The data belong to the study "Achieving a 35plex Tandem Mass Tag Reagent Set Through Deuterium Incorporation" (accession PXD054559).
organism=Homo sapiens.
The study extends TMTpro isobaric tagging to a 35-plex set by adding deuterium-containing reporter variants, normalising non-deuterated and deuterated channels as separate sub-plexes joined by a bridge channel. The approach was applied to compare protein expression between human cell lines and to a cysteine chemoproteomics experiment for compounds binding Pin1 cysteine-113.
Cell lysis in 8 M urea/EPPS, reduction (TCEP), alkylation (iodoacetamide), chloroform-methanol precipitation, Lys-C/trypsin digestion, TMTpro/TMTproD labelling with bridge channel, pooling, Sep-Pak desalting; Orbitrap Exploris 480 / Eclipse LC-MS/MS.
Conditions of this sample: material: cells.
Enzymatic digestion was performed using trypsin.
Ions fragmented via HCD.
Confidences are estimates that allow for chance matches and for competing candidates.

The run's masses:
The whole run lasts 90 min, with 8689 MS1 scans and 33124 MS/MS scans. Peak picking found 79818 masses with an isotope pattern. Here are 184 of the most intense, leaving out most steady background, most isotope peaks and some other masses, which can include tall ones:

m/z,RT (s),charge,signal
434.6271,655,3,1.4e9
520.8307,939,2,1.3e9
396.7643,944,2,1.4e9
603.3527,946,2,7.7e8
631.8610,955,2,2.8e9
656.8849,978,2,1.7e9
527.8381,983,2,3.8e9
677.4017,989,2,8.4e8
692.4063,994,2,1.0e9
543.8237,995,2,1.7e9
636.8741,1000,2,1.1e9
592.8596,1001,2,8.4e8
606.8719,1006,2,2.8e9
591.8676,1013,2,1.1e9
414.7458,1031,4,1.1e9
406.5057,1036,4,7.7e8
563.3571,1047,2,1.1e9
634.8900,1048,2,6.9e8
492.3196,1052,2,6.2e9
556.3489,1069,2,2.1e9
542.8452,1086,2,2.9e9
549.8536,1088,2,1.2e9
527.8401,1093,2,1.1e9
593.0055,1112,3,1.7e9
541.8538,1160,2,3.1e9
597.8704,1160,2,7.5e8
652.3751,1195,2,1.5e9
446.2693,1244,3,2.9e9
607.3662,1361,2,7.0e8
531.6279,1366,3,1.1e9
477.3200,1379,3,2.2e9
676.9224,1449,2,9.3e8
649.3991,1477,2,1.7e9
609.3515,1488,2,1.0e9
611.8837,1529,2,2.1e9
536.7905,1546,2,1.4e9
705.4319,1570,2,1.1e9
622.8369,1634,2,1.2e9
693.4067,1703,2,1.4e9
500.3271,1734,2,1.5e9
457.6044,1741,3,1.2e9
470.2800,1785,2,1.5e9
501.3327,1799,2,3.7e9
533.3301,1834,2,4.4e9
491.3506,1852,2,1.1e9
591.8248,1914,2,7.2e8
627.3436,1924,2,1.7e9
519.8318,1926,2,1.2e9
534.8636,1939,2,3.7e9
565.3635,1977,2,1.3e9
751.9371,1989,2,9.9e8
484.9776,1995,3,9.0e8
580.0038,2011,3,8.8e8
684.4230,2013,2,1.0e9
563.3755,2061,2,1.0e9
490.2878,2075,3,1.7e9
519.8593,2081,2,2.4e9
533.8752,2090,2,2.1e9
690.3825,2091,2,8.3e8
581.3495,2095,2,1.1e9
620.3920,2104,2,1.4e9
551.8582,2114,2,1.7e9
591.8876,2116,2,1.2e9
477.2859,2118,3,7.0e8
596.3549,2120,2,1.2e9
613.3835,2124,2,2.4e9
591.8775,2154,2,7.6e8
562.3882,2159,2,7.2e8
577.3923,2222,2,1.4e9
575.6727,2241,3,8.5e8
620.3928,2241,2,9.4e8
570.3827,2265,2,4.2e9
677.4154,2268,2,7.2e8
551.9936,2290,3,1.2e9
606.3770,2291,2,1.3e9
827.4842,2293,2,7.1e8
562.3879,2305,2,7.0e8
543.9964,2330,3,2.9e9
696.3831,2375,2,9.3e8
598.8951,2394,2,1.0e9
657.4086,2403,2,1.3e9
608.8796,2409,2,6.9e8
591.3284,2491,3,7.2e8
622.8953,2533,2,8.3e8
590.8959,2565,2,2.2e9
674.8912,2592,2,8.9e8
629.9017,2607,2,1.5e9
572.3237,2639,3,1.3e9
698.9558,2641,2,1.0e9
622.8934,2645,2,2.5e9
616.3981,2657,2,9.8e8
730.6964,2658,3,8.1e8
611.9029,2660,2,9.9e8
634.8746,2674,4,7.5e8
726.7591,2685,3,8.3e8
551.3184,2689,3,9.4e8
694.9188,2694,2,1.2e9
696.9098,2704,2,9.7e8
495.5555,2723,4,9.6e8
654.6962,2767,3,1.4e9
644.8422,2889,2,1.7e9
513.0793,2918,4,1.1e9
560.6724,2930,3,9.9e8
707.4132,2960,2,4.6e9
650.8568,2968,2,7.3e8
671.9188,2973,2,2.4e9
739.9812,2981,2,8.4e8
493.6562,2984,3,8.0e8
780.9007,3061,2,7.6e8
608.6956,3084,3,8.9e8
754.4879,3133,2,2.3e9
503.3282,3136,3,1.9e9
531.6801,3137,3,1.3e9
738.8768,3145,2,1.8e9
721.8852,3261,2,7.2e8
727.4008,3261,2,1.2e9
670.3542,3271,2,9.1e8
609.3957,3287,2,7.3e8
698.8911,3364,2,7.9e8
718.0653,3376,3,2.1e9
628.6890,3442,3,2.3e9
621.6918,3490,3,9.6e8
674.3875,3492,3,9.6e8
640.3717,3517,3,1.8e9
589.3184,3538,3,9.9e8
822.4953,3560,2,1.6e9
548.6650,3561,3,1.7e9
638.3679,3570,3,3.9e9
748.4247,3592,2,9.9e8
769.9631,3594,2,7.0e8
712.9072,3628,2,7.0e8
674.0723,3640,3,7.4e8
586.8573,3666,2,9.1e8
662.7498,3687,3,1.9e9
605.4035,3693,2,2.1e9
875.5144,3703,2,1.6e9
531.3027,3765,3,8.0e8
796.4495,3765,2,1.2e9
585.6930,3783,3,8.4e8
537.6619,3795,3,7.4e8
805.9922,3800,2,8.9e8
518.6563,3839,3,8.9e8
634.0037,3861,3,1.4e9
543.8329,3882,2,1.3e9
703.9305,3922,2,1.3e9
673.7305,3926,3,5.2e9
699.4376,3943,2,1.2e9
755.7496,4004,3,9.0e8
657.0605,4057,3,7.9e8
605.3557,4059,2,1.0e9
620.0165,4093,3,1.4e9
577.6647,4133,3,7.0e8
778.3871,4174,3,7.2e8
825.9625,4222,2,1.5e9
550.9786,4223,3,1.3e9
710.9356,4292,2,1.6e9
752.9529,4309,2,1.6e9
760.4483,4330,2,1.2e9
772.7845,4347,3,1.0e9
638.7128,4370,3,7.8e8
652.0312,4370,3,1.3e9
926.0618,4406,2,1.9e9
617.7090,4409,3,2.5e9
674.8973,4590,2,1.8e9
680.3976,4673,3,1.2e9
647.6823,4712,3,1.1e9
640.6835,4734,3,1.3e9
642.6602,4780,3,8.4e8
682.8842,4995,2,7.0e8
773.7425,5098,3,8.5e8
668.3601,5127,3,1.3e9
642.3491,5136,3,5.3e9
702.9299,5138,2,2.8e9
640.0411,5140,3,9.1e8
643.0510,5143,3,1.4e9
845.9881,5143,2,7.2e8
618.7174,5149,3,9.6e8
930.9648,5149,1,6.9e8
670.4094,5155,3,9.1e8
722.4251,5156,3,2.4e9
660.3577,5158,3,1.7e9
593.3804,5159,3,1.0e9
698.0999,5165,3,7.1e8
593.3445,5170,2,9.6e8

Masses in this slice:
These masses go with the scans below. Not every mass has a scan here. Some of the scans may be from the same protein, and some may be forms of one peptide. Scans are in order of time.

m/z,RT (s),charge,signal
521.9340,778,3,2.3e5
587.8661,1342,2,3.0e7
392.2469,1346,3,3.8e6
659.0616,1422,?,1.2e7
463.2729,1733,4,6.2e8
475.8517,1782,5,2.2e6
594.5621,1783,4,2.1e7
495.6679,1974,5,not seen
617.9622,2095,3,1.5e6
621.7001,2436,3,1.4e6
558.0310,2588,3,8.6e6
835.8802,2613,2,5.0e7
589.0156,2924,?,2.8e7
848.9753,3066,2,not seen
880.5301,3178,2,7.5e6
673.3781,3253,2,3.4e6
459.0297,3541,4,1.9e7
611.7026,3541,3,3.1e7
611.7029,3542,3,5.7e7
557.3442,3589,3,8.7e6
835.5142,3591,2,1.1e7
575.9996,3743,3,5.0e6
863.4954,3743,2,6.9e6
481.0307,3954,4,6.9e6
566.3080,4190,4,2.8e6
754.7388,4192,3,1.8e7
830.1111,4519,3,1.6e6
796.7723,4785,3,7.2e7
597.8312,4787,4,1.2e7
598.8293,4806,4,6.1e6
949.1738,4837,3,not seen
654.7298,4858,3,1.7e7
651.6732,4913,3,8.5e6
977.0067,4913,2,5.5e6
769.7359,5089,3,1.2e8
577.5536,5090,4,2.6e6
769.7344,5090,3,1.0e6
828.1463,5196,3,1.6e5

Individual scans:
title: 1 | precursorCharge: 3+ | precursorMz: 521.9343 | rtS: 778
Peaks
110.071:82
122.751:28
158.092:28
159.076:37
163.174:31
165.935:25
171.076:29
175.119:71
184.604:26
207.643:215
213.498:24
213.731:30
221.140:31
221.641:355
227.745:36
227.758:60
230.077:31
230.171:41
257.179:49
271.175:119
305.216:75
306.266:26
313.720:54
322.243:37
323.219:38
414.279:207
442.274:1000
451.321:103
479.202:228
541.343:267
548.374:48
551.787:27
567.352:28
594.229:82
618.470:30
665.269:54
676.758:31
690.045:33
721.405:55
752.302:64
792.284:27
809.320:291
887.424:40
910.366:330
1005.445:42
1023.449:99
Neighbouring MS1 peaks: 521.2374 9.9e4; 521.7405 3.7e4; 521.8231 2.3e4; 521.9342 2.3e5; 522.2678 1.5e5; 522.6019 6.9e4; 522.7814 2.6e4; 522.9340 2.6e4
Top candidate: (tmtpro)-HVLTGSADNSCR (prob. 99%)
Protein: Eukaryotic translation initiation factor 3 subunit I (EIF3I, Q13347)
Assigned peaks: Imm-H (110.071), y1-NH3 (158.092), int TG (159.076), y1 (175.119), b1++ (221.641), int DN (230.077), b2++ (271.175), intact tag (305.216), a1 (414.279), b1 (442.274), y4 (479.202), b2 (541.343), y5 (594.229), y6 (665.269), y7 (752.302), y8-NH3 (792.284), y8 (809.320), y9 (910.366), y10-H2O (1005.445), y10 (1023.449)

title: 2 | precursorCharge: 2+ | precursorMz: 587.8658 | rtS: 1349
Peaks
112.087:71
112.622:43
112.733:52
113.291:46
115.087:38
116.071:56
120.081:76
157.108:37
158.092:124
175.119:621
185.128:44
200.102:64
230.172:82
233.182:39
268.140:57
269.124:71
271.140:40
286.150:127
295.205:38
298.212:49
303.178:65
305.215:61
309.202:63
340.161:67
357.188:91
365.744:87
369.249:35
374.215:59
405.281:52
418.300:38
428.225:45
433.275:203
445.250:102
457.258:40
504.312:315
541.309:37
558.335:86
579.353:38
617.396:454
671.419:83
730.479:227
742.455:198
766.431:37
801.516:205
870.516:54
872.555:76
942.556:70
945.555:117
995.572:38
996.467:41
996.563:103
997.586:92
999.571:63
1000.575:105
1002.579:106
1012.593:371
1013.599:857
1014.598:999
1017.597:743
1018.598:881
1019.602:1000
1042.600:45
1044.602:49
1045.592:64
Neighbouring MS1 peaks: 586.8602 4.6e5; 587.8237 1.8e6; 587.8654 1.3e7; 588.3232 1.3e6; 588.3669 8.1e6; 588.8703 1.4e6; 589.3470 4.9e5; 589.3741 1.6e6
Top candidate: (tmtpro)-QAILAAQR (prob. 99%)
Protein: Endothelial differentiation-related factor 1 (EDF1, O60869)
Assigned peaks: Imm-R-NH3 (112.087), y1-H2O (157.108), y1-NH3 (158.092), y1 (175.119), int AAQ (271.140), y2-NH3 (286.150), int AIL (298.212), y2 (303.178), intact tag (305.215), y3-NH3 (357.188), int AILA (369.249), y3 (374.215), a1 (405.281), y4-NH3 (428.225), b1 (433.275), y4 (445.250), b2 (504.312), y5-NH3 (541.309), y5 (558.335), precursor-NH3++ (579.353), b3 (617.396), y6 (671.419), b4 (730.479), y7 (742.455), b5 (801.516), b6 (872.555)

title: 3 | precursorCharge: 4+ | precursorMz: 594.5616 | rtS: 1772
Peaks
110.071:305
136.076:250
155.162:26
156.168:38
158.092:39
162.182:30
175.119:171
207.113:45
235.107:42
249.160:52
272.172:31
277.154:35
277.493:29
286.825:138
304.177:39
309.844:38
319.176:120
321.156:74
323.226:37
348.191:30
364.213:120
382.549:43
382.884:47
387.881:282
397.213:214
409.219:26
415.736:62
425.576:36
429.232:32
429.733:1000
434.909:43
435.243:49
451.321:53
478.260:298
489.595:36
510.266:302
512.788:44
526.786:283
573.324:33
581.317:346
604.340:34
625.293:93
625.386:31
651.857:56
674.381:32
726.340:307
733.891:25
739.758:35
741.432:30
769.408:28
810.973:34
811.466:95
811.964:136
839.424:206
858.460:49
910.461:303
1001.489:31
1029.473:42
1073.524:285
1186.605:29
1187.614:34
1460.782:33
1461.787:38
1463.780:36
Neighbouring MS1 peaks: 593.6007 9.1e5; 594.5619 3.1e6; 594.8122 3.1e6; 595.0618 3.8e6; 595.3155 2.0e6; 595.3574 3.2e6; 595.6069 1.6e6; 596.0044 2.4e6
Top candidate: (tmtpro)-RHEMPPHIYAITDTAYR (prob. 99%)
Protein: Myosin-9 (MYH9, P35579)
Assigned peaks: Imm-H (110.071), Imm-Y (136.076), y1-NH3 (158.092), y1 (175.119), int YA-CO (207.113), int YA (235.107), int IY-CO (249.160), int IY (277.154), b4+++ (286.825), b5+++ (319.176), y2-NH3 (321.156), int IYA (348.191), b3++ (364.213), b7+++ (397.213), y3 (409.219), b4++ (429.733), b8+++ (434.909), b8+++ M+1 (435.243), b5++ (478.260), y4 (510.266), b6++ (526.786), y5 (625.293), b8++ (651.857), y6 (726.340), y7 (839.424), b4 (858.460), y8 (910.461), y9 (1073.524), y10 (1186.605), y10 M+1 (1187.614)

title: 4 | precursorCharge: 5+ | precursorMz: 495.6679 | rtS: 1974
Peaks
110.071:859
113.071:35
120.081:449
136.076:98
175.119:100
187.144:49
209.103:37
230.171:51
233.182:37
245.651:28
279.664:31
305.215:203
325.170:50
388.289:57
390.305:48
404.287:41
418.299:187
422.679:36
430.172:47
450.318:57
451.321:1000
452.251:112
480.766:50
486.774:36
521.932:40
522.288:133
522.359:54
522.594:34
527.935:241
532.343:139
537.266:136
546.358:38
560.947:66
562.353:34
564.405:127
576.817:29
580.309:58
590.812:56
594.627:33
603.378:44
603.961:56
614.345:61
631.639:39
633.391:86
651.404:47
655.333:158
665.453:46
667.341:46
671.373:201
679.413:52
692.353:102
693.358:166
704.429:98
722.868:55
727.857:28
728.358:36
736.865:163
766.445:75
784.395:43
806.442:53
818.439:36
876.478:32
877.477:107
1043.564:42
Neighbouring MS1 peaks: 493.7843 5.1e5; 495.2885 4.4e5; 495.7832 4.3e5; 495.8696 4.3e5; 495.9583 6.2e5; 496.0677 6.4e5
Top candidate: (tmtpro)-LNFSHGT(-h2o)HEYHAETIK(tmtpro) (prob. 90%)
Protein: Pyruvate kinase PKM (PKM, P14618)
Assigned peaks: Imm-H (110.071), Imm-F (120.081), Imm-Y (136.076), int HA (209.103), intact tag (305.215), a1 (390.305), b1 (418.299), int HEY (430.172), y1 (451.321), b5++ (452.251), b6++ (480.766), b7++ (522.288), b2 (532.343), b11+++ (537.266), b12+++ (560.947), y2 (564.405), b8++ (590.812), b13+++ (603.961), b9++ (655.333), y3 (665.453), b3 (679.413), b10-H2O++ (727.857), b10-NH3++ (728.358), b10++ (736.865), b4 (766.445), b7 (1043.564)

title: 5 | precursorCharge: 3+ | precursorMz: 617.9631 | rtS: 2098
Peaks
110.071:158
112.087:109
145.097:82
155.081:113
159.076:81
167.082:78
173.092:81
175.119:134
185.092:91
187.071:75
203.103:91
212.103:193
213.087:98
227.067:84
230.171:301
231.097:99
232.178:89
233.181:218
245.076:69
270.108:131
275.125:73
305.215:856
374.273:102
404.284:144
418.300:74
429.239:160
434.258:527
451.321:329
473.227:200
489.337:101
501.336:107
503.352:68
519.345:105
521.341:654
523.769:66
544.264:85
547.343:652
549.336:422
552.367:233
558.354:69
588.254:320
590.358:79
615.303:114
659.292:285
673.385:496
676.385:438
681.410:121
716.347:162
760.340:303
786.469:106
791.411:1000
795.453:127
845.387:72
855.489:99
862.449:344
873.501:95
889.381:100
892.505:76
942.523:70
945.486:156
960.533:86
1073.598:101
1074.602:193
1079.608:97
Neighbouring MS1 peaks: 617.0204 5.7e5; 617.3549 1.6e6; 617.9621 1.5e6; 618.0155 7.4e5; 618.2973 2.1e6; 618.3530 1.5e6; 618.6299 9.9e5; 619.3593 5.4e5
Top candidate: unassigned

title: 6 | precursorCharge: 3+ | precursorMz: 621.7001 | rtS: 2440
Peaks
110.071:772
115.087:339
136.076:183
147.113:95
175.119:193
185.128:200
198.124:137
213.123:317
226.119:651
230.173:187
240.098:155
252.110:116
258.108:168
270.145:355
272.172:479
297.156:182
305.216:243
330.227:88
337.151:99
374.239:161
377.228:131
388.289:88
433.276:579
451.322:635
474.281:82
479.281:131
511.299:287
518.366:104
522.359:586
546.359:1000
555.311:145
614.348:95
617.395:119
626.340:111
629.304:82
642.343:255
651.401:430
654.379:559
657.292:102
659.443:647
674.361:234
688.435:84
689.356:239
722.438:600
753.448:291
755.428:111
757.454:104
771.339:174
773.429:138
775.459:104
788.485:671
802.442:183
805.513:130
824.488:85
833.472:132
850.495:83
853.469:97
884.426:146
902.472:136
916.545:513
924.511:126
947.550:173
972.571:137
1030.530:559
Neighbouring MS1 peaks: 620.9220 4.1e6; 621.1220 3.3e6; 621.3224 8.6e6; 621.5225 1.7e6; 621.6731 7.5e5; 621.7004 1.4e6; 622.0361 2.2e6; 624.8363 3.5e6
Top candidate: (tmtpro)-QLLEQPQAEAK(tmtpro) (prob. 99%)
Protein: Dystrophin (DMD, P11532)
Assigned peaks: int PQA (297.156), intact tag (305.216), b1 (433.276), y1 (451.322), y6++ (474.281), a2 (518.366), y2 (522.359), b2 (546.359), y3 (651.401), b3 (659.443), y4 (722.438), b4 (788.485), y5-NH3 (833.472), y5 (850.495), b5 (916.545), y6 (947.550)

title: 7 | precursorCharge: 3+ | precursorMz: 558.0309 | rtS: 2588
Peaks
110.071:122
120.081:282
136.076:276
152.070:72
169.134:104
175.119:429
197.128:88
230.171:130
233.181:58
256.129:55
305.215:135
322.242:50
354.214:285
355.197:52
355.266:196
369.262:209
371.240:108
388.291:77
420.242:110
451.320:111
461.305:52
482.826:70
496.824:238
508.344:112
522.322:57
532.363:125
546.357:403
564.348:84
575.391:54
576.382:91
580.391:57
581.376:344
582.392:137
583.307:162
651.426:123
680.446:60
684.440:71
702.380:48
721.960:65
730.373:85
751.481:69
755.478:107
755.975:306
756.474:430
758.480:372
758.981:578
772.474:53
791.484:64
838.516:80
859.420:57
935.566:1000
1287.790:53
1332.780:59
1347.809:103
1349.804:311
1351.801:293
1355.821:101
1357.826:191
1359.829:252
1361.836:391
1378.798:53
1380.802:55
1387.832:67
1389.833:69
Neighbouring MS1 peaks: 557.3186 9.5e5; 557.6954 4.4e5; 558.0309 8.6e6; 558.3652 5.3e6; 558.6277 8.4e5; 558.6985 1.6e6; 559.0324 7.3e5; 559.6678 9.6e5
Top candidate: (tmtpro)-K(tmtpro)PSAVPLPVR (prob. 99%)
Protein: Small ribosomal subunit protein mS35 (MRPS35, P82673)
Assigned peaks: y1 (175.119), int PSA (256.129), intact tag (305.215), y3-NH3 (354.214), int PSAV (355.197), b1++ (369.262), y3 (371.240), b3++ (461.305), b4++ (496.824), b5++ (546.357), y5-NH3 (564.348), y5 (581.376), b7++ (651.426), y6 (680.446), y7 (751.481), y8 (838.516), y9 (935.566)

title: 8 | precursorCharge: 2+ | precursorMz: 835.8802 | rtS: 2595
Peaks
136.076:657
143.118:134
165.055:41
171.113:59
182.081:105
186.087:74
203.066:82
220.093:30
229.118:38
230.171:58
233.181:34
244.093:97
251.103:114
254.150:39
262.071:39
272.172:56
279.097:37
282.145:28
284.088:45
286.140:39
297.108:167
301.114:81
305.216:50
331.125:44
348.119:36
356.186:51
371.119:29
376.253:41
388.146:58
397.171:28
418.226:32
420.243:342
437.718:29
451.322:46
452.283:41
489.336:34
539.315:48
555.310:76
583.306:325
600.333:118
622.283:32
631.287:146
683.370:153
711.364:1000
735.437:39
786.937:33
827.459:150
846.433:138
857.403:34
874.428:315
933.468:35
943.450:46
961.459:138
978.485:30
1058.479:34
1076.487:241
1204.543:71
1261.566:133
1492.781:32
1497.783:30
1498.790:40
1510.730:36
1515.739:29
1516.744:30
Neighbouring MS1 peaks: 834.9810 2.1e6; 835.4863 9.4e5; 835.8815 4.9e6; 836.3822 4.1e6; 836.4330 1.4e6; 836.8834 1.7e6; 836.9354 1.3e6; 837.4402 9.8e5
Top candidate: (tmtpro)-DYQYSDQGIDY (prob. 99%)
Protein: Calponin-3 (CNN3, Q15417)
Assigned peaks: Imm-Y (136.076), int GI-CO (143.118), int GI (171.113), y1 (182.081), int QG (186.087), int SD (203.066), int ID (229.118), int DQ (244.093), int YS (251.103), y2-H2O (279.097), int GID (286.140), y2 (297.108), int DQG (301.114), intact tag (305.216), int SDQ (331.125), int SDQG (388.146), b1 (420.243), a2 (555.310), b2 (583.306), a3 (683.370), b3 (711.364), a4 (846.433), b4-NH3 (857.403), b4 (874.428), a5 (933.468), b5-H2O (943.450), b5 (961.459), b6-H2O (1058.479), b6 (1076.487), b7 (1204.543), b8 (1261.566)

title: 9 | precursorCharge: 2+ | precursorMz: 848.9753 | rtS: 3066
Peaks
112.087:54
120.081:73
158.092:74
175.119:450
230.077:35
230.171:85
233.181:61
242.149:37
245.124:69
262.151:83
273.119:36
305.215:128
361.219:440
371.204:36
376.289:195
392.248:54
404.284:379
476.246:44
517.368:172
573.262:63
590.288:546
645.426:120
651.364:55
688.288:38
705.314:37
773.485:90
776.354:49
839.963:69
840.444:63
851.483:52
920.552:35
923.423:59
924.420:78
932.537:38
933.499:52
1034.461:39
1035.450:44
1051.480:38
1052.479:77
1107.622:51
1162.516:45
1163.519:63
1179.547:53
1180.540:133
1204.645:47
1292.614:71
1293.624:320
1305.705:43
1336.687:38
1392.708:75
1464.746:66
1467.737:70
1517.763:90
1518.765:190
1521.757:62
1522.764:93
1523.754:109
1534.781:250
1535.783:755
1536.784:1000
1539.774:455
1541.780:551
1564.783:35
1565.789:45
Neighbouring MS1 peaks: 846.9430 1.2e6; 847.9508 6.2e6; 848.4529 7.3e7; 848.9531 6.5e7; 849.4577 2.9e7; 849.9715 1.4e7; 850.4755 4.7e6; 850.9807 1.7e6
Top candidate: (tmtpro)-STGTISVISSGLDR (prob. 90%)
Protein: Cadherin-3 (CDH3, P22223)
Assigned peaks: Imm-R-NH3 (112.087), y1-NH3 (158.092), y1 (175.119), y2-NH3 (273.119), intact tag (305.215), b1 (392.248), b4 (651.364), precursor-H2O++ (839.963), b6 (851.483), b7-H2O (932.537), y9 (933.499), y12 (1204.645), y13 (1305.705)

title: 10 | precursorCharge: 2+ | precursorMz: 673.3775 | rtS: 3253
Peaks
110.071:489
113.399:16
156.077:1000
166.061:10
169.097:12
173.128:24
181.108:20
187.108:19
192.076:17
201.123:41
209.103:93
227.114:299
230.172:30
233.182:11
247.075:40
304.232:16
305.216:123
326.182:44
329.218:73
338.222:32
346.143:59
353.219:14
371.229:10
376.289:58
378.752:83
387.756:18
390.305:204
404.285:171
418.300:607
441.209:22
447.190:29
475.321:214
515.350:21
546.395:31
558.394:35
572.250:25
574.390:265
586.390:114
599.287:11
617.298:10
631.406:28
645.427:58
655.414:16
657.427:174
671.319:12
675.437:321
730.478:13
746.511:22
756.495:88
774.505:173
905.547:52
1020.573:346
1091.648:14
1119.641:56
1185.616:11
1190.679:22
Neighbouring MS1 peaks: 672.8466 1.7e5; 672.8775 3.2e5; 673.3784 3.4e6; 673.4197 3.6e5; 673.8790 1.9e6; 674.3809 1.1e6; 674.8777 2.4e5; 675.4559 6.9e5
Top candidate: (tmtpro)-VAVTVMDVAH (prob. 99%)
Protein: RRP12-like protein (RRP12, Q5JTH9)
Assigned peaks: Imm-H (110.071), y1 (156.077), int VT-CO (173.128), int VT (201.123), y2-H2O (209.103), y2 (227.114), int MD (247.075), intact tag (305.216), y3 (326.182), int VMD (346.143), int AVTV (371.229), a1 (376.289), b1 (404.285), y4 (441.209), int TVMD (447.190), b2 (475.321), a3 (546.395), y5 (572.250), b3 (574.390), b4-H2O (657.427), y6 (671.319), b4 (675.437), a5 (746.511), b5-H2O (756.495), b5 (774.505), b6 (905.547), b7 (1020.573), a8 (1091.648), b8 (1119.641), b9 (1190.679)

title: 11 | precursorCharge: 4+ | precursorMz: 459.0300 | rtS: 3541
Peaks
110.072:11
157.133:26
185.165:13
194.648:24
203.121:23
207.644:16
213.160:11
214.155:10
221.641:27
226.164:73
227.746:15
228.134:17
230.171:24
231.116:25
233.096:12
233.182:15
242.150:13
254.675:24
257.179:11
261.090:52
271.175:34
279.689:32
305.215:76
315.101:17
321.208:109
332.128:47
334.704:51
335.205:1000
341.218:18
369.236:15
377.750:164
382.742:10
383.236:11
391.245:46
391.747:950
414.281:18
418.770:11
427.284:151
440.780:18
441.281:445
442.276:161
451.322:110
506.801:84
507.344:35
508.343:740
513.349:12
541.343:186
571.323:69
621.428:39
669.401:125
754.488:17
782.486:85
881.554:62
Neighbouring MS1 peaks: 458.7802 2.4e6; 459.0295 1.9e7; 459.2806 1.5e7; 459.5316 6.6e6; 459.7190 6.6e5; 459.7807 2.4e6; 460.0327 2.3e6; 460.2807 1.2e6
Top candidate: (tmtpro)-HVQLVMEAIGK(tmtpro) (prob. 99%)
Protein: RRP12-like protein (RRP12, Q5JTH9)
Assigned peaks: Imm-H (110.072), int LV-CO (185.165), int VM-CO (203.121), int LV (213.160), int QL-CO (214.155), b1++ (221.641), y1++ (226.164), int VQ (228.134), int VM (231.116), int ME-CO (233.096), int QL (242.150), y2++ (254.675), int ME (261.090), b2++ (271.175), intact tag (305.215), int MEA (332.128), b3++ (335.205), int VQL (341.218), b4-H2O++ (382.742), b4-NH3++ (383.236), b4++ (391.747), a1 (414.281), b5++ (441.281), b1 (442.276), y1 (451.322), b6++ (506.801), y2 (508.343), a2 (513.349), b2 (541.343), b7++ (571.323), y3 (621.428), b3 (669.401), a4 (754.488), b4 (782.486), b5 (881.554)

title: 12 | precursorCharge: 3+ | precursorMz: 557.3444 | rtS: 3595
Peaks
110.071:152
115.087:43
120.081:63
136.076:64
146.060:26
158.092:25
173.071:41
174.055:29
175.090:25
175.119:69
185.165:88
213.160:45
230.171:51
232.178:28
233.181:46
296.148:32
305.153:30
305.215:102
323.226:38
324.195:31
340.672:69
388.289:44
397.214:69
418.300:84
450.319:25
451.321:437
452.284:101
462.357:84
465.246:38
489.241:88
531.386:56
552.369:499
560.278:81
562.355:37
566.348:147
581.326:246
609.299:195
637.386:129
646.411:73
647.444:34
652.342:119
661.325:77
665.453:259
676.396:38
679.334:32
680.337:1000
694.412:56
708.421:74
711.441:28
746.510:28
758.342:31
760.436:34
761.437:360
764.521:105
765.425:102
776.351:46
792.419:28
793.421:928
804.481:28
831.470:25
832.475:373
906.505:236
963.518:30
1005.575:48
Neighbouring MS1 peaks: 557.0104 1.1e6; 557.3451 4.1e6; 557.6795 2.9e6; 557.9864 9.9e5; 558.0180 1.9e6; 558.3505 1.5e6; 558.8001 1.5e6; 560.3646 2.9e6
Top candidate: (tmtpro)-C(cam)SGAIIVLTK(tmtpro) (prob. 99%)
Protein: Pyruvate kinase PKM (PKM, P14618)
Assigned peaks: int IV-CO (185.165), int IV (213.160), intact tag (305.215), y1 (451.321), b1 (465.246), y2 (552.369), b3 (609.299), y3-H2O (647.444), a4 (652.342), y3 (665.453), b4 (680.337), y4-H2O (746.510), y4 (764.521), a5 (765.425), b5 (793.421), b6 (906.505), b7 (1005.575)

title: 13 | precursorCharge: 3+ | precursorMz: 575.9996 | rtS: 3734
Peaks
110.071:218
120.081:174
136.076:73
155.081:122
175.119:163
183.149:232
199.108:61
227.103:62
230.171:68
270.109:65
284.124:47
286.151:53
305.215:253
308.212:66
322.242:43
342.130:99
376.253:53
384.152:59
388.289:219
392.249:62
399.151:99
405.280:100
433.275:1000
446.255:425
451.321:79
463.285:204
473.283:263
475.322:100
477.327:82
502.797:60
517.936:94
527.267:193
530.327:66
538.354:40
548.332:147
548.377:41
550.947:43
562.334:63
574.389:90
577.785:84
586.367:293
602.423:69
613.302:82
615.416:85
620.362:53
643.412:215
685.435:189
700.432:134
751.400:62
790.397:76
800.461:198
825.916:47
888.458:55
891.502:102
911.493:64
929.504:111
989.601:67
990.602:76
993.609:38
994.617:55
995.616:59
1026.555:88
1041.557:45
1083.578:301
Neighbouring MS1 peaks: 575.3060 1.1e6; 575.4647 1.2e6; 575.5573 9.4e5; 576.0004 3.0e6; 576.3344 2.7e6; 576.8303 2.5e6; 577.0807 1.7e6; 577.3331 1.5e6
Top candidate: (tmtpro)-QPIGPEDVLGLQR (prob. 99%)
Protein: Protein unc-119 homolog A (UNC119, Q13432)
Assigned peaks: int GP (155.081), y1 (175.119), int PE-CO (199.108), int PE (227.103), int GPE (284.124), y2-NH3 (286.151), intact tag (305.215), int PED (342.130), int GPED (399.151), a1 (405.280), b1 (433.275), y4 (473.283), b2 (530.327), y5 (586.367), a3 (615.416), b3 (643.412), y6 (685.435), b4 (700.432), y7 (800.461), y8-H2O (911.493), y8 (929.504), y9 (1026.555), b7 (1041.557), y10 (1083.578)

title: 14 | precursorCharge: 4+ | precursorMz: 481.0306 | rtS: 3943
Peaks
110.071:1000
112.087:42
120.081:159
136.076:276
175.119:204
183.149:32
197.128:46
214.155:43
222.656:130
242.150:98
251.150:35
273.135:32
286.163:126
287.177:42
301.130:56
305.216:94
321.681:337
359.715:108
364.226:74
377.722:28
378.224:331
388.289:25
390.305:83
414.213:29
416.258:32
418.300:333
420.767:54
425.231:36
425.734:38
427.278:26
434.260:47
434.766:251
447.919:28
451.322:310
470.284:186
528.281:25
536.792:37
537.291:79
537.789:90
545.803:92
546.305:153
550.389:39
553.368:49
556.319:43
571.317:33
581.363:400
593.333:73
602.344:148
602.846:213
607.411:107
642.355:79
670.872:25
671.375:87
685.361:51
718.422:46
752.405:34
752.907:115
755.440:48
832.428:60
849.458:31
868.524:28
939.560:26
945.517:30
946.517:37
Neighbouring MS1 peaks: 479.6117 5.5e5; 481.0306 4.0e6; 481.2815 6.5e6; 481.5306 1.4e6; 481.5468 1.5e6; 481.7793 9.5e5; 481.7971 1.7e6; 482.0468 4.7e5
Top candidate: (tmtpro)-IYHLQLFEELRR (prob. 99%)
Protein: Pyruvate kinase PKM (PKM, P14618)
Assigned peaks: Imm-H (110.071), Imm-R-NH3 (112.087), Imm-F (120.081), Imm-Y (136.076), y1 (175.119), int LQ-CO (214.155), y3++ (222.656), int LQ (242.150), int HL (251.150), int YH-CO (273.135), y4++ (287.177), int YH (301.130), intact tag (305.216), b3++ (359.715), a1 (390.305), int YHL (414.213), b4++ (416.258), b1 (418.300), y6++ (425.231), y6++ M+1 (425.734), y3-NH3 (427.278), int EELR (528.281), y8-H2O++ (536.792), y8-NH3++ (537.291), y8-NH3++ M+1 (537.789), y8++ (545.803), a2 (553.368), y4-NH3 (556.319), b2 (581.363), y9-H2O++ (593.333), y9++ (602.344), y9++ M+1 (602.846), y10++ (670.872), y5-NH3 (685.361), b3 (718.422), y11++ (752.405), y6-NH3 (832.428), y6 (849.458), y7-NH3 (945.517)

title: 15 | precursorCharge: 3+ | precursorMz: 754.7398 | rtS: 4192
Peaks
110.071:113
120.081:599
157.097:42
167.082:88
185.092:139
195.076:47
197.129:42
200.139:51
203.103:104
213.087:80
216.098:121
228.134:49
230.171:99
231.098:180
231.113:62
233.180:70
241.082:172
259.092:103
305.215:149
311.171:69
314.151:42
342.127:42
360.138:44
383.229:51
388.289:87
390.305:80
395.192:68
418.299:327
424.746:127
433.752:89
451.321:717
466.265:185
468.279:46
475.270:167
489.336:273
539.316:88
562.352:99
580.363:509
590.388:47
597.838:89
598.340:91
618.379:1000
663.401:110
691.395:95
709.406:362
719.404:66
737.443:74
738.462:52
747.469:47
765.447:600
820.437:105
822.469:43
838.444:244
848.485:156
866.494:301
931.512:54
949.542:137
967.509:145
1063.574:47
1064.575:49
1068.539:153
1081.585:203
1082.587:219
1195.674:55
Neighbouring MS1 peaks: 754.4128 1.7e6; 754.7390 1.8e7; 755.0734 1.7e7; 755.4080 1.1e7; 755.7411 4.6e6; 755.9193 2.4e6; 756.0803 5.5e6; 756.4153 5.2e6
Top candidate: (tmtpro)-IAEFTTNLTEEEEK(tmtpro) (prob. 99%)
Protein: Myosin-9 (MYH9, P35579)
Assigned peaks: Imm-F (120.081), int TT-H2O (185.092), int NL-CO (200.139), int TT (203.103), int TE-H2O (213.087), int TN (216.098), int NL (228.134), int TE (231.098), int EE-H2O (241.082), int EE (259.092), intact tag (305.215), int TEE (360.138), a1 (390.305), b1 (418.299), y1 (451.321), b2 (489.336), y2-H2O (562.352), y2 (580.363), a3 (590.388), b3 (618.379), y3-H2O (691.395), y3 (709.406), b4 (765.447), y4-H2O (820.437), y4 (838.444), b5-H2O (848.485), b5 (866.494), b7-H2O (1063.574), b7-H2O M+1 (1064.575), y6 (1068.539), b7 (1081.585), b7 M+1 (1082.587)

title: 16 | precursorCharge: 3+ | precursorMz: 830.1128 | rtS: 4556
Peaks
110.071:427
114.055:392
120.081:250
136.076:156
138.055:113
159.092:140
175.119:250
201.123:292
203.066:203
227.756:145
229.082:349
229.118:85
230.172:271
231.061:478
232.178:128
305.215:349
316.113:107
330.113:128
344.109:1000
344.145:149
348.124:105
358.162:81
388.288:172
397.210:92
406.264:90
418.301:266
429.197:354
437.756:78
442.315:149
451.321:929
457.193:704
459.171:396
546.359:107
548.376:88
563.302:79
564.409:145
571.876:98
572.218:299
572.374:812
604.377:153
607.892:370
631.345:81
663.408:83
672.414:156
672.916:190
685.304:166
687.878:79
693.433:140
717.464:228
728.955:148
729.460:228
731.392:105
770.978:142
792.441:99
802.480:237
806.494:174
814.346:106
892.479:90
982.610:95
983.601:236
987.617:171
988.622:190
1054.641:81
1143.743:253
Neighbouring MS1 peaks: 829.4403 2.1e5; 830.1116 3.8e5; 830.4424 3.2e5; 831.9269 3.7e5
Top candidate: (ac)-ADDIDIEAM(ox)LEAPYK(tmtpro)K(tmtpro) (prob. 99%)
Protein: RNA-binding protein 39 (RBM39, Q14498)
Assigned peaks: b1 (114.055), Imm-Y (136.076), int DI-CO (201.123), int DD-CO (203.066), b2 (229.082), int DI (229.118), int DD (231.061), intact tag (305.215), a3 (316.113), int EAM(ox)-H2O (330.113), b3 (344.109), int DDI (344.145), int EAM(ox) (348.124), int DIE (358.162), a4 (429.197), y2++ (442.315), y1 (451.321), b4 (457.193), int DDID (459.171), b5 (572.218), y4++ (572.374), y5++ (607.892), y6-H2O++ (663.408), y6++ (672.414), y6++ M+1 (672.916), b6 (685.304), y7++ (728.955), y7++ M+1 (729.460), y8++ (802.480), b7 (814.346), y4 (1143.743)

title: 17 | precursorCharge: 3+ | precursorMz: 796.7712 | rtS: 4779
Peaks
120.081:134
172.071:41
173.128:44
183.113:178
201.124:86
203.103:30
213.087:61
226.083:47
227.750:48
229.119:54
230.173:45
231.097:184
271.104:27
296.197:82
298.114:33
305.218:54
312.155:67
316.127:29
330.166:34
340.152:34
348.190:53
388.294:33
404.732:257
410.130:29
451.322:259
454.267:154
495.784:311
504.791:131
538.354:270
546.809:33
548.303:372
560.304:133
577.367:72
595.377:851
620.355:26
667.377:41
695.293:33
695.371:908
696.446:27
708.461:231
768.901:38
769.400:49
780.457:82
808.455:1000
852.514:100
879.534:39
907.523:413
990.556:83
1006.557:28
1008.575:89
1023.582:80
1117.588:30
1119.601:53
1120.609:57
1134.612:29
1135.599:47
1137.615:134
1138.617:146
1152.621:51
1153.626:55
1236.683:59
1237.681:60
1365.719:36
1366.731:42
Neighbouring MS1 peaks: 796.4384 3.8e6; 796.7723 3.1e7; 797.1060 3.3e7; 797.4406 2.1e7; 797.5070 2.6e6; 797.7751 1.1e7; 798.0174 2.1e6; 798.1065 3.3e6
Top candidate: (tmtpro)-GADFLVTEVENGGSLGSK(tmtpro) (prob. 99%)
Protein: Pyruvate kinase PKM (PKM, P14618)
Assigned peaks: Imm-F (120.081), int NG (172.071), int VT-CO (173.128), int VT-H2O (183.113), int VT (201.124), int TE-CO (203.103), int TE-H2O (213.087), int EV (229.119), int TE (231.097), intact tag (305.218), int VTE-H2O (312.155), int NGGS (316.127), int VTE (330.166), y1 (451.322), y2 (538.354), b3 (548.303), y3-H2O (577.367), y3 (595.377), a4 (667.377), b4 (695.371), y4 (708.461), a5 (780.457), b5 (808.455), y6 (852.514), a6 (879.534), b6 (907.523), b7-H2O (990.556), y8-NH3 (1006.557), b7 (1008.575), y8 (1023.582), b8-H2O (1119.601), b8-H2O M+1 (1120.609), y9-H2O (1134.612), y9-NH3 (1135.599), b8 (1137.615), b8 M+1 (1138.617), y9 (1152.621), y9 M+1 (1153.626), b9 (1236.683), b9 M+1 (1237.681), b10 (1365.719), b10 M+1 (1366.731)

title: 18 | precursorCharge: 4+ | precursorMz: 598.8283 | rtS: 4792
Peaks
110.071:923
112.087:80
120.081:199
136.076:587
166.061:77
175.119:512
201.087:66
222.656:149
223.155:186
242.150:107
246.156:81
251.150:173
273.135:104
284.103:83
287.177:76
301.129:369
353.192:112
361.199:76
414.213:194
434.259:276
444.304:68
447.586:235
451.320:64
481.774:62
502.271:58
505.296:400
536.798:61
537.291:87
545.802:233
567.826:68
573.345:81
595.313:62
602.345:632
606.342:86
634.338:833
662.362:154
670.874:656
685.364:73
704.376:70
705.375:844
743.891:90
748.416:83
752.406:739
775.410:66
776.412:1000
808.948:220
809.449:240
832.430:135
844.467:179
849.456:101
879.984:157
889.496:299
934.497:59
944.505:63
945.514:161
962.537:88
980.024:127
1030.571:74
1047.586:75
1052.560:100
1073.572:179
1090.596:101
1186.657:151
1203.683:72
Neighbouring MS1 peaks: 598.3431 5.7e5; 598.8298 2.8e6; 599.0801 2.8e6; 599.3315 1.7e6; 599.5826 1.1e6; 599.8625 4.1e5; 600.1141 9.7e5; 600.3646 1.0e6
Relative to scan 14, this peptide measures about 471.19 Da heavier. Recurring here: that scan's y1, y3++, y4++, y6, y8++, y9++, y10++ and y11++. Shifted by that mass, divided by the ion's charge: that scan's b1 to 889.496 (b6 here), b2 to 1052.560 (b7 here), b3++ to 595.313 (b8++ here).
Top candidate: (tmtpro)-EAEAAIYHLQLFEELRR (prob. 99%)
Protein: Pyruvate kinase PKM (PKM, P14618)
Assigned peaks: Imm-H (110.071), Imm-R-NH3 (112.087), Imm-F (120.081), Imm-Y (136.076), y1 (175.119), int AE (201.087), y3++ (222.656), int HL-CO (223.155), int LQ (242.150), int HL (251.150), int YH-CO (273.135), y4++ (287.177), int YH (301.129), int IYH (414.213), b1 (434.259), y3 (444.304), y10+++ (447.586), y7++ (481.774), b2 (505.296), y8-H2O++ (536.798), y8-NH3++ (537.291), y8++ (545.802), y4 (573.345), b8++ (595.313), y9++ (602.345), a3 (606.342), b3 (634.338), y10-NH3++ (662.362), y10++ (670.874), y5-NH3 (685.364), b4 (705.375), y11-NH3++ (743.891), a5 (748.416), y11++ (752.406), b5 (776.412), y12++ (808.948), y12++ M+1 (809.449), y6-NH3 (832.430), y13++ (844.467), y6 (849.456), y14++ (879.984), b6 (889.496), y15++ (944.505), y7-NH3 (945.514), y7 (962.537), y16++ (980.024), b7 (1052.560), y8-NH3 (1073.572), y8 (1090.596), y9-NH3 (1186.657), y9 (1203.683)

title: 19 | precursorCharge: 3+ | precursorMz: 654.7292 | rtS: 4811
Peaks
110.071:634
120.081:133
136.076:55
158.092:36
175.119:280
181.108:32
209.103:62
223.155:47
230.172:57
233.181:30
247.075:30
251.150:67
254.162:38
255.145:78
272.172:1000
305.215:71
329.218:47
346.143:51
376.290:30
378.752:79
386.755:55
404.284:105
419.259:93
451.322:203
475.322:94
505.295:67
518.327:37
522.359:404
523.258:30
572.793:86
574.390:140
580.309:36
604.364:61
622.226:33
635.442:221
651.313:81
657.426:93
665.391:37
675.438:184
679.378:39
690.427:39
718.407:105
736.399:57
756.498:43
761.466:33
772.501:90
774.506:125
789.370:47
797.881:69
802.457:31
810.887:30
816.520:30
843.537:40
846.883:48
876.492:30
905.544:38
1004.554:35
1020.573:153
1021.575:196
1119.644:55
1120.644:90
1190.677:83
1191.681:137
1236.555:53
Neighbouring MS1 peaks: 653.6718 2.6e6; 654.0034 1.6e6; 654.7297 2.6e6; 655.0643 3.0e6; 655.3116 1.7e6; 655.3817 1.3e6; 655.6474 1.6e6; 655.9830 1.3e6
Against scan 10, the neutral mass is about 616.43 Da heavier. Recurring here: that scan's b2, b3, b4, b5, b6, b7, b8 and b9. Shifted by that mass: scan 10's y1 to 772.501 (y4 here), y2 to 843.537 (y5 here).
Top candidate: (tmtpro)-VAVTVMDVAHLAK(tmtpro) (prob. 99%)
Protein: RRP12-like protein (RRP12, Q5JTH9)
Assigned peaks: Imm-H (110.071), int AH-CO (181.108), int AH (209.103), int HL-CO (223.155), int MD (247.075), int HL (251.150), intact tag (305.215), int VMD (346.143), a1 (376.290), y4++ (386.755), b1 (404.284), y1 (451.322), b2 (475.322), y2 (522.359), b3 (574.390), y3 (635.442), b4-H2O (657.426), b4 (675.438), b5-H2O (756.498), y4 (772.501), b5 (774.506), y5 (843.537), b6 (905.544), b7 (1020.573), b7 M+1 (1021.575), b8 (1119.644), b9 (1190.677)

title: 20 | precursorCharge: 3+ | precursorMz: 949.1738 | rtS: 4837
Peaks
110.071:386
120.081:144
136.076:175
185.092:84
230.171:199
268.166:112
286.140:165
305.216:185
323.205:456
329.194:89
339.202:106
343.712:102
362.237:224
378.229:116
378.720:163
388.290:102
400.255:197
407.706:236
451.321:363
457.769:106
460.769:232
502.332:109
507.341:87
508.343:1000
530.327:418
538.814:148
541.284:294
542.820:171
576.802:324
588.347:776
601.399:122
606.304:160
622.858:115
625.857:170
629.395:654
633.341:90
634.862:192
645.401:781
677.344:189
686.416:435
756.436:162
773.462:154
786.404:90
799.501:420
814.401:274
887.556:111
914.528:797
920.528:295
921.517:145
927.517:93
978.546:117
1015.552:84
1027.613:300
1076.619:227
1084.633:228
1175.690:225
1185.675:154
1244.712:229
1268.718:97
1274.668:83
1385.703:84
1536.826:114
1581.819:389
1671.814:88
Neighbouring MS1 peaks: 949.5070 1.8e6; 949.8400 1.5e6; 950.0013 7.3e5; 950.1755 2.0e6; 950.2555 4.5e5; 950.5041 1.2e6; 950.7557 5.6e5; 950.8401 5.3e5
Top candidate: unassigned

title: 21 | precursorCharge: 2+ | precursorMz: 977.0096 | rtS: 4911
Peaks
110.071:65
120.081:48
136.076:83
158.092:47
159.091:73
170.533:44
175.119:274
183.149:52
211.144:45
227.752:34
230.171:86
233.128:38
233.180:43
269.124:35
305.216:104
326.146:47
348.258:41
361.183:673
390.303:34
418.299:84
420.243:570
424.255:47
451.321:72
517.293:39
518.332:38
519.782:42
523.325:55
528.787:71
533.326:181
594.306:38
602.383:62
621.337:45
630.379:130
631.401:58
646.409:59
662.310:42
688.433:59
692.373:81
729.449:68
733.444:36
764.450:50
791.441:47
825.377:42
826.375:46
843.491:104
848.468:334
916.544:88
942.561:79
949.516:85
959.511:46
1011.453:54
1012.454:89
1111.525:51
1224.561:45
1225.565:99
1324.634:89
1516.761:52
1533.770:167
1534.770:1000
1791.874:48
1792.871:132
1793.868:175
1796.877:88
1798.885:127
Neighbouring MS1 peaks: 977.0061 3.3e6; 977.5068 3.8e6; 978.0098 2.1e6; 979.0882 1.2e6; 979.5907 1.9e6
Top candidate: (tmtpro)-DPIVNVWYSVN(deam)GER (prob. 99%)
Protein: Eukaryotic translation initiation factor 3 subunit I (EIF3I, Q13347)
Assigned peaks: Imm-Y (136.076), y1-NH3 (158.092), Imm-W (159.091), y1 (175.119), intact tag (305.216), y3 (361.183), b1 (420.243), int PIVN (424.255), b2 (517.293), int PIVNV (523.325), a3 (602.383), b3 (630.379), y6 (662.310), b4 (729.449), y7 (825.377), b5 (843.491), b6 (942.561), y8 (1011.453), y10 (1224.561), y13 (1533.770)

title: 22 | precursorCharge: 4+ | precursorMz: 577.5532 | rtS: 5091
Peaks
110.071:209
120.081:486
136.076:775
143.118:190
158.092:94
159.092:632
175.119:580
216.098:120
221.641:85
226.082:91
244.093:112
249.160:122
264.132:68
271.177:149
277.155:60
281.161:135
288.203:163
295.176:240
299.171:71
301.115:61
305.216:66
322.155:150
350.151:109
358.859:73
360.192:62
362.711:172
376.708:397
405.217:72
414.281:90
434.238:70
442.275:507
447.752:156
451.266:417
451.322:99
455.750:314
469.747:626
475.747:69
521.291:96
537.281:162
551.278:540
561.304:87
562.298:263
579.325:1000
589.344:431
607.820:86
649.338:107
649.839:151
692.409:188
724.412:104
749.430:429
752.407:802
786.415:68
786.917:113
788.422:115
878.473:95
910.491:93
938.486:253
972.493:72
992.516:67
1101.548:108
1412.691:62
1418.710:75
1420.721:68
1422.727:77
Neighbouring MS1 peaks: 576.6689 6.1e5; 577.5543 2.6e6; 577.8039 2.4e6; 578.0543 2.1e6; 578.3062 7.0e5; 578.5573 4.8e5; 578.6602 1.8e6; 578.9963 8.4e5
Top candidate: (tmtpro)-HFYWYLTNEGIQYLR (prob. 99%)
Protein: Small ribosomal subunit protein eS10 (RPS10, P46783)
Assigned peaks: Imm-H (110.071), Imm-F (120.081), Imm-Y (136.076), y1-NH3 (158.092), Imm-W (159.092), y1 (175.119), int TN (216.098), b1++ (221.641), int NE-H2O (226.082), int NE (244.093), int YL-CO (249.160), y2-NH3 (271.177), int YL (277.155), y2 (288.203), b2++ (295.176), int GIQ (299.171), int NEG (301.115), intact tag (305.216), int YW-CO (322.155), int YW (350.151), b3++ (376.708), int IQY (405.217), a1 (414.281), y3-NH3 (434.238), b1 (442.275), y3 (451.266), b4++ (469.747), b5++ (551.278), y4-NH3 (562.298), y4 (579.325), b2 (589.344), b6++ (607.820), b7-H2O++ (649.338), b7-H2O++ M+1 (649.839), y5 (692.409), a3 (724.412), y6 (749.430), b3 (752.407), y7 (878.473), a4 (910.491), b4 (938.486), y8 (992.516), b5 (1101.548), b8-NH3 (1412.691)

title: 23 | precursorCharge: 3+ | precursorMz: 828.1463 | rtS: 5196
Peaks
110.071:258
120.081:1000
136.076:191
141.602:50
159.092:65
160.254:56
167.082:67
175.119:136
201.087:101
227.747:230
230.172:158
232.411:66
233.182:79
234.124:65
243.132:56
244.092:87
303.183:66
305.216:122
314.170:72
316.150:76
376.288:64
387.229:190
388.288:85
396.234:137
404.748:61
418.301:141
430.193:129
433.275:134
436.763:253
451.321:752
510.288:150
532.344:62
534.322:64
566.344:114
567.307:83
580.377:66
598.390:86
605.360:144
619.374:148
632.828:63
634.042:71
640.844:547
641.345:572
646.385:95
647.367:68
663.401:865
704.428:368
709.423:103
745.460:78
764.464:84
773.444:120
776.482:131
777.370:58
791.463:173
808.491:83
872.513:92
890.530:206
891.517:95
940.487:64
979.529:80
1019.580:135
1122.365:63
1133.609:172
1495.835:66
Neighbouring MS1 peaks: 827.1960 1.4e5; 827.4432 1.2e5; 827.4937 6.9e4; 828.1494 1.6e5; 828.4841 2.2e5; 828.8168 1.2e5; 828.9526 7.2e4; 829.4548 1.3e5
Top candidate: (tmtpro)-QTAVSVENFIAELLPDK(tmtpro) (prob. 90%)
Protein: Protein PRRC1 (PRRC1, Q96M27)
Assigned peaks: Imm-F (120.081), int AE (201.087), int EL (243.132), int EN (244.092), intact tag (305.216), int IAE (314.170), int SVE (316.150), int SVEN (430.193), b1 (433.275), y1 (451.321), b2 (534.322), y2 (566.344), b3 (605.360), y3 (663.401), b4 (704.428), b5-H2O (773.444), y4 (776.482), b5 (791.463), b6-H2O (872.513), b6 (890.530), b7 (1019.580), b8 (1133.609)

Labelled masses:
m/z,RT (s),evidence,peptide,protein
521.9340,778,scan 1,(tmtpro)-HVLTGSADNSCR,EIF3I
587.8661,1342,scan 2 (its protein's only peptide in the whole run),(tmtpro)-QAILAAQR,EDF1 (rests on one peptide)
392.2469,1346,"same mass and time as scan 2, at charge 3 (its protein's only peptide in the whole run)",(tmtpro)-QAILAAQR,EDF1 (rests on one peptide)
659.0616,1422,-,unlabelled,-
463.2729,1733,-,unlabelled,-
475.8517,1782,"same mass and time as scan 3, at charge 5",(tmtpro)-RHEMPPHIYAITDTAYR,MYH9
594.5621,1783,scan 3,(tmtpro)-RHEMPPHIYAITDTAYR,MYH9
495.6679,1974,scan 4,(tmtpro)-LNFSHGT(-h2o)HEYHAETIK(tmtpro),PKM
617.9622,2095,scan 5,unlabelled,-
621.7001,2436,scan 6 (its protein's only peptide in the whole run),(tmtpro)-QLLEQPQAEAK(tmtpro),DMD (rests on one peptide)
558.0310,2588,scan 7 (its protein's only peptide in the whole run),(tmtpro)-K(tmtpro)PSAVPLPVR,MRPS35 (rests on one peptide)
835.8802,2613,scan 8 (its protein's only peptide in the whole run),(tmtpro)-DYQYSDQGIDY,CNN3 (rests on one peptide)
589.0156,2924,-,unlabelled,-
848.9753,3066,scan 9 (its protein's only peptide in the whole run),(tmtpro)-STGTISVISSGLDR,CDH3 (rests on one peptide)
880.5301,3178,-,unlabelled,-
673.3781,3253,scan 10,(tmtpro)-VAVTVMDVAH,RRP12
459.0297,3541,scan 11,(tmtpro)-HVQLVMEAIGK(tmtpro),RRP12
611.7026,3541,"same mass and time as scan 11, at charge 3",(tmtpro)-HVQLVMEAIGK(tmtpro),RRP12
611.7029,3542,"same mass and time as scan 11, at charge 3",(tmtpro)-HVQLVMEAIGK(tmtpro),RRP12
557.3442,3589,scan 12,(tmtpro)-C(cam)SGAIIVLTK(tmtpro),PKM
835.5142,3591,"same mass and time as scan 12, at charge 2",(tmtpro)-C(cam)SGAIIVLTK(tmtpro),PKM
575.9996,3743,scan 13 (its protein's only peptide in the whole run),(tmtpro)-QPIGPEDVLGLQR,UNC119 (rests on one peptide)
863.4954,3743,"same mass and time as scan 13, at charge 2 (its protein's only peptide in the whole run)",(tmtpro)-QPIGPEDVLGLQR,UNC119 (rests on one peptide)
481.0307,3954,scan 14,(tmtpro)-IYHLQLFEELRR,PKM
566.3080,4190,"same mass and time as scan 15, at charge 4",(tmtpro)-IAEFTTNLTEEEEK(tmtpro),MYH9
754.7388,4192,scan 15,(tmtpro)-IAEFTTNLTEEEEK(tmtpro),MYH9
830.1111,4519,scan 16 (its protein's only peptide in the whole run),(ac)-ADDIDIEAM(ox)LEAPYK(tmtpro)K(tmtpro),RBM39 (rests on one peptide)
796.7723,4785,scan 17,(tmtpro)-GADFLVTEVENGGSLGSK(tmtpro),PKM
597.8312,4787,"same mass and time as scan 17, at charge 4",(tmtpro)-GADFLVTEVENGGSLGSK(tmtpro),PKM
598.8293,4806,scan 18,(tmtpro)-EAEAAIYHLQLFEELRR,PKM
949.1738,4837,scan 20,unlabelled,-
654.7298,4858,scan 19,(tmtpro)-VAVTVMDVAHLAK(tmtpro),RRP12
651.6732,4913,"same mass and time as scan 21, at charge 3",(tmtpro)-DPIVNVWYSVN(deam)GER,EIF3I
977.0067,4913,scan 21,(tmtpro)-DPIVNVWYSVN(deam)GER,EIF3I
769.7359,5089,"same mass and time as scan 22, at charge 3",(tmtpro)-HFYWYLTNEGIQYLR,RPS10
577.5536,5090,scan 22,(tmtpro)-HFYWYLTNEGIQYLR,RPS10
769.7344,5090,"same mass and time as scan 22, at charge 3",(tmtpro)-HFYWYLTNEGIQYLR,RPS10
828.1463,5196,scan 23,(tmtpro)-QTAVSVENFIAELLPDK(tmtpro),PRRC1

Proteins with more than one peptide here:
- Scans 1 and 21: 2 peptides of Eukaryotic translation initiation factor 3 subunit I (EIF3I, Q13347). These scans cover residues 31-44 and 66-77 of its 325 residues.
- Scans 3 and 15: 2 peptides of Myosin-9 (MYH9, P35579). These scans cover residues 143-159 and 1001-1014 of its 1960 residues.
- Scans 4, 12, 14, 17 and 18: 5 peptides of Pyruvate kinase PKM (PKM, P14618). These scans cover residues 74-89, 189-206, 384-400 and 424-433 of its 531 residues.
- Scans 10, 11 and 19: 3 peptides of RRP12-like protein (RRP12, Q5JTH9). These scans cover residues 968-991 of its 1297 residues.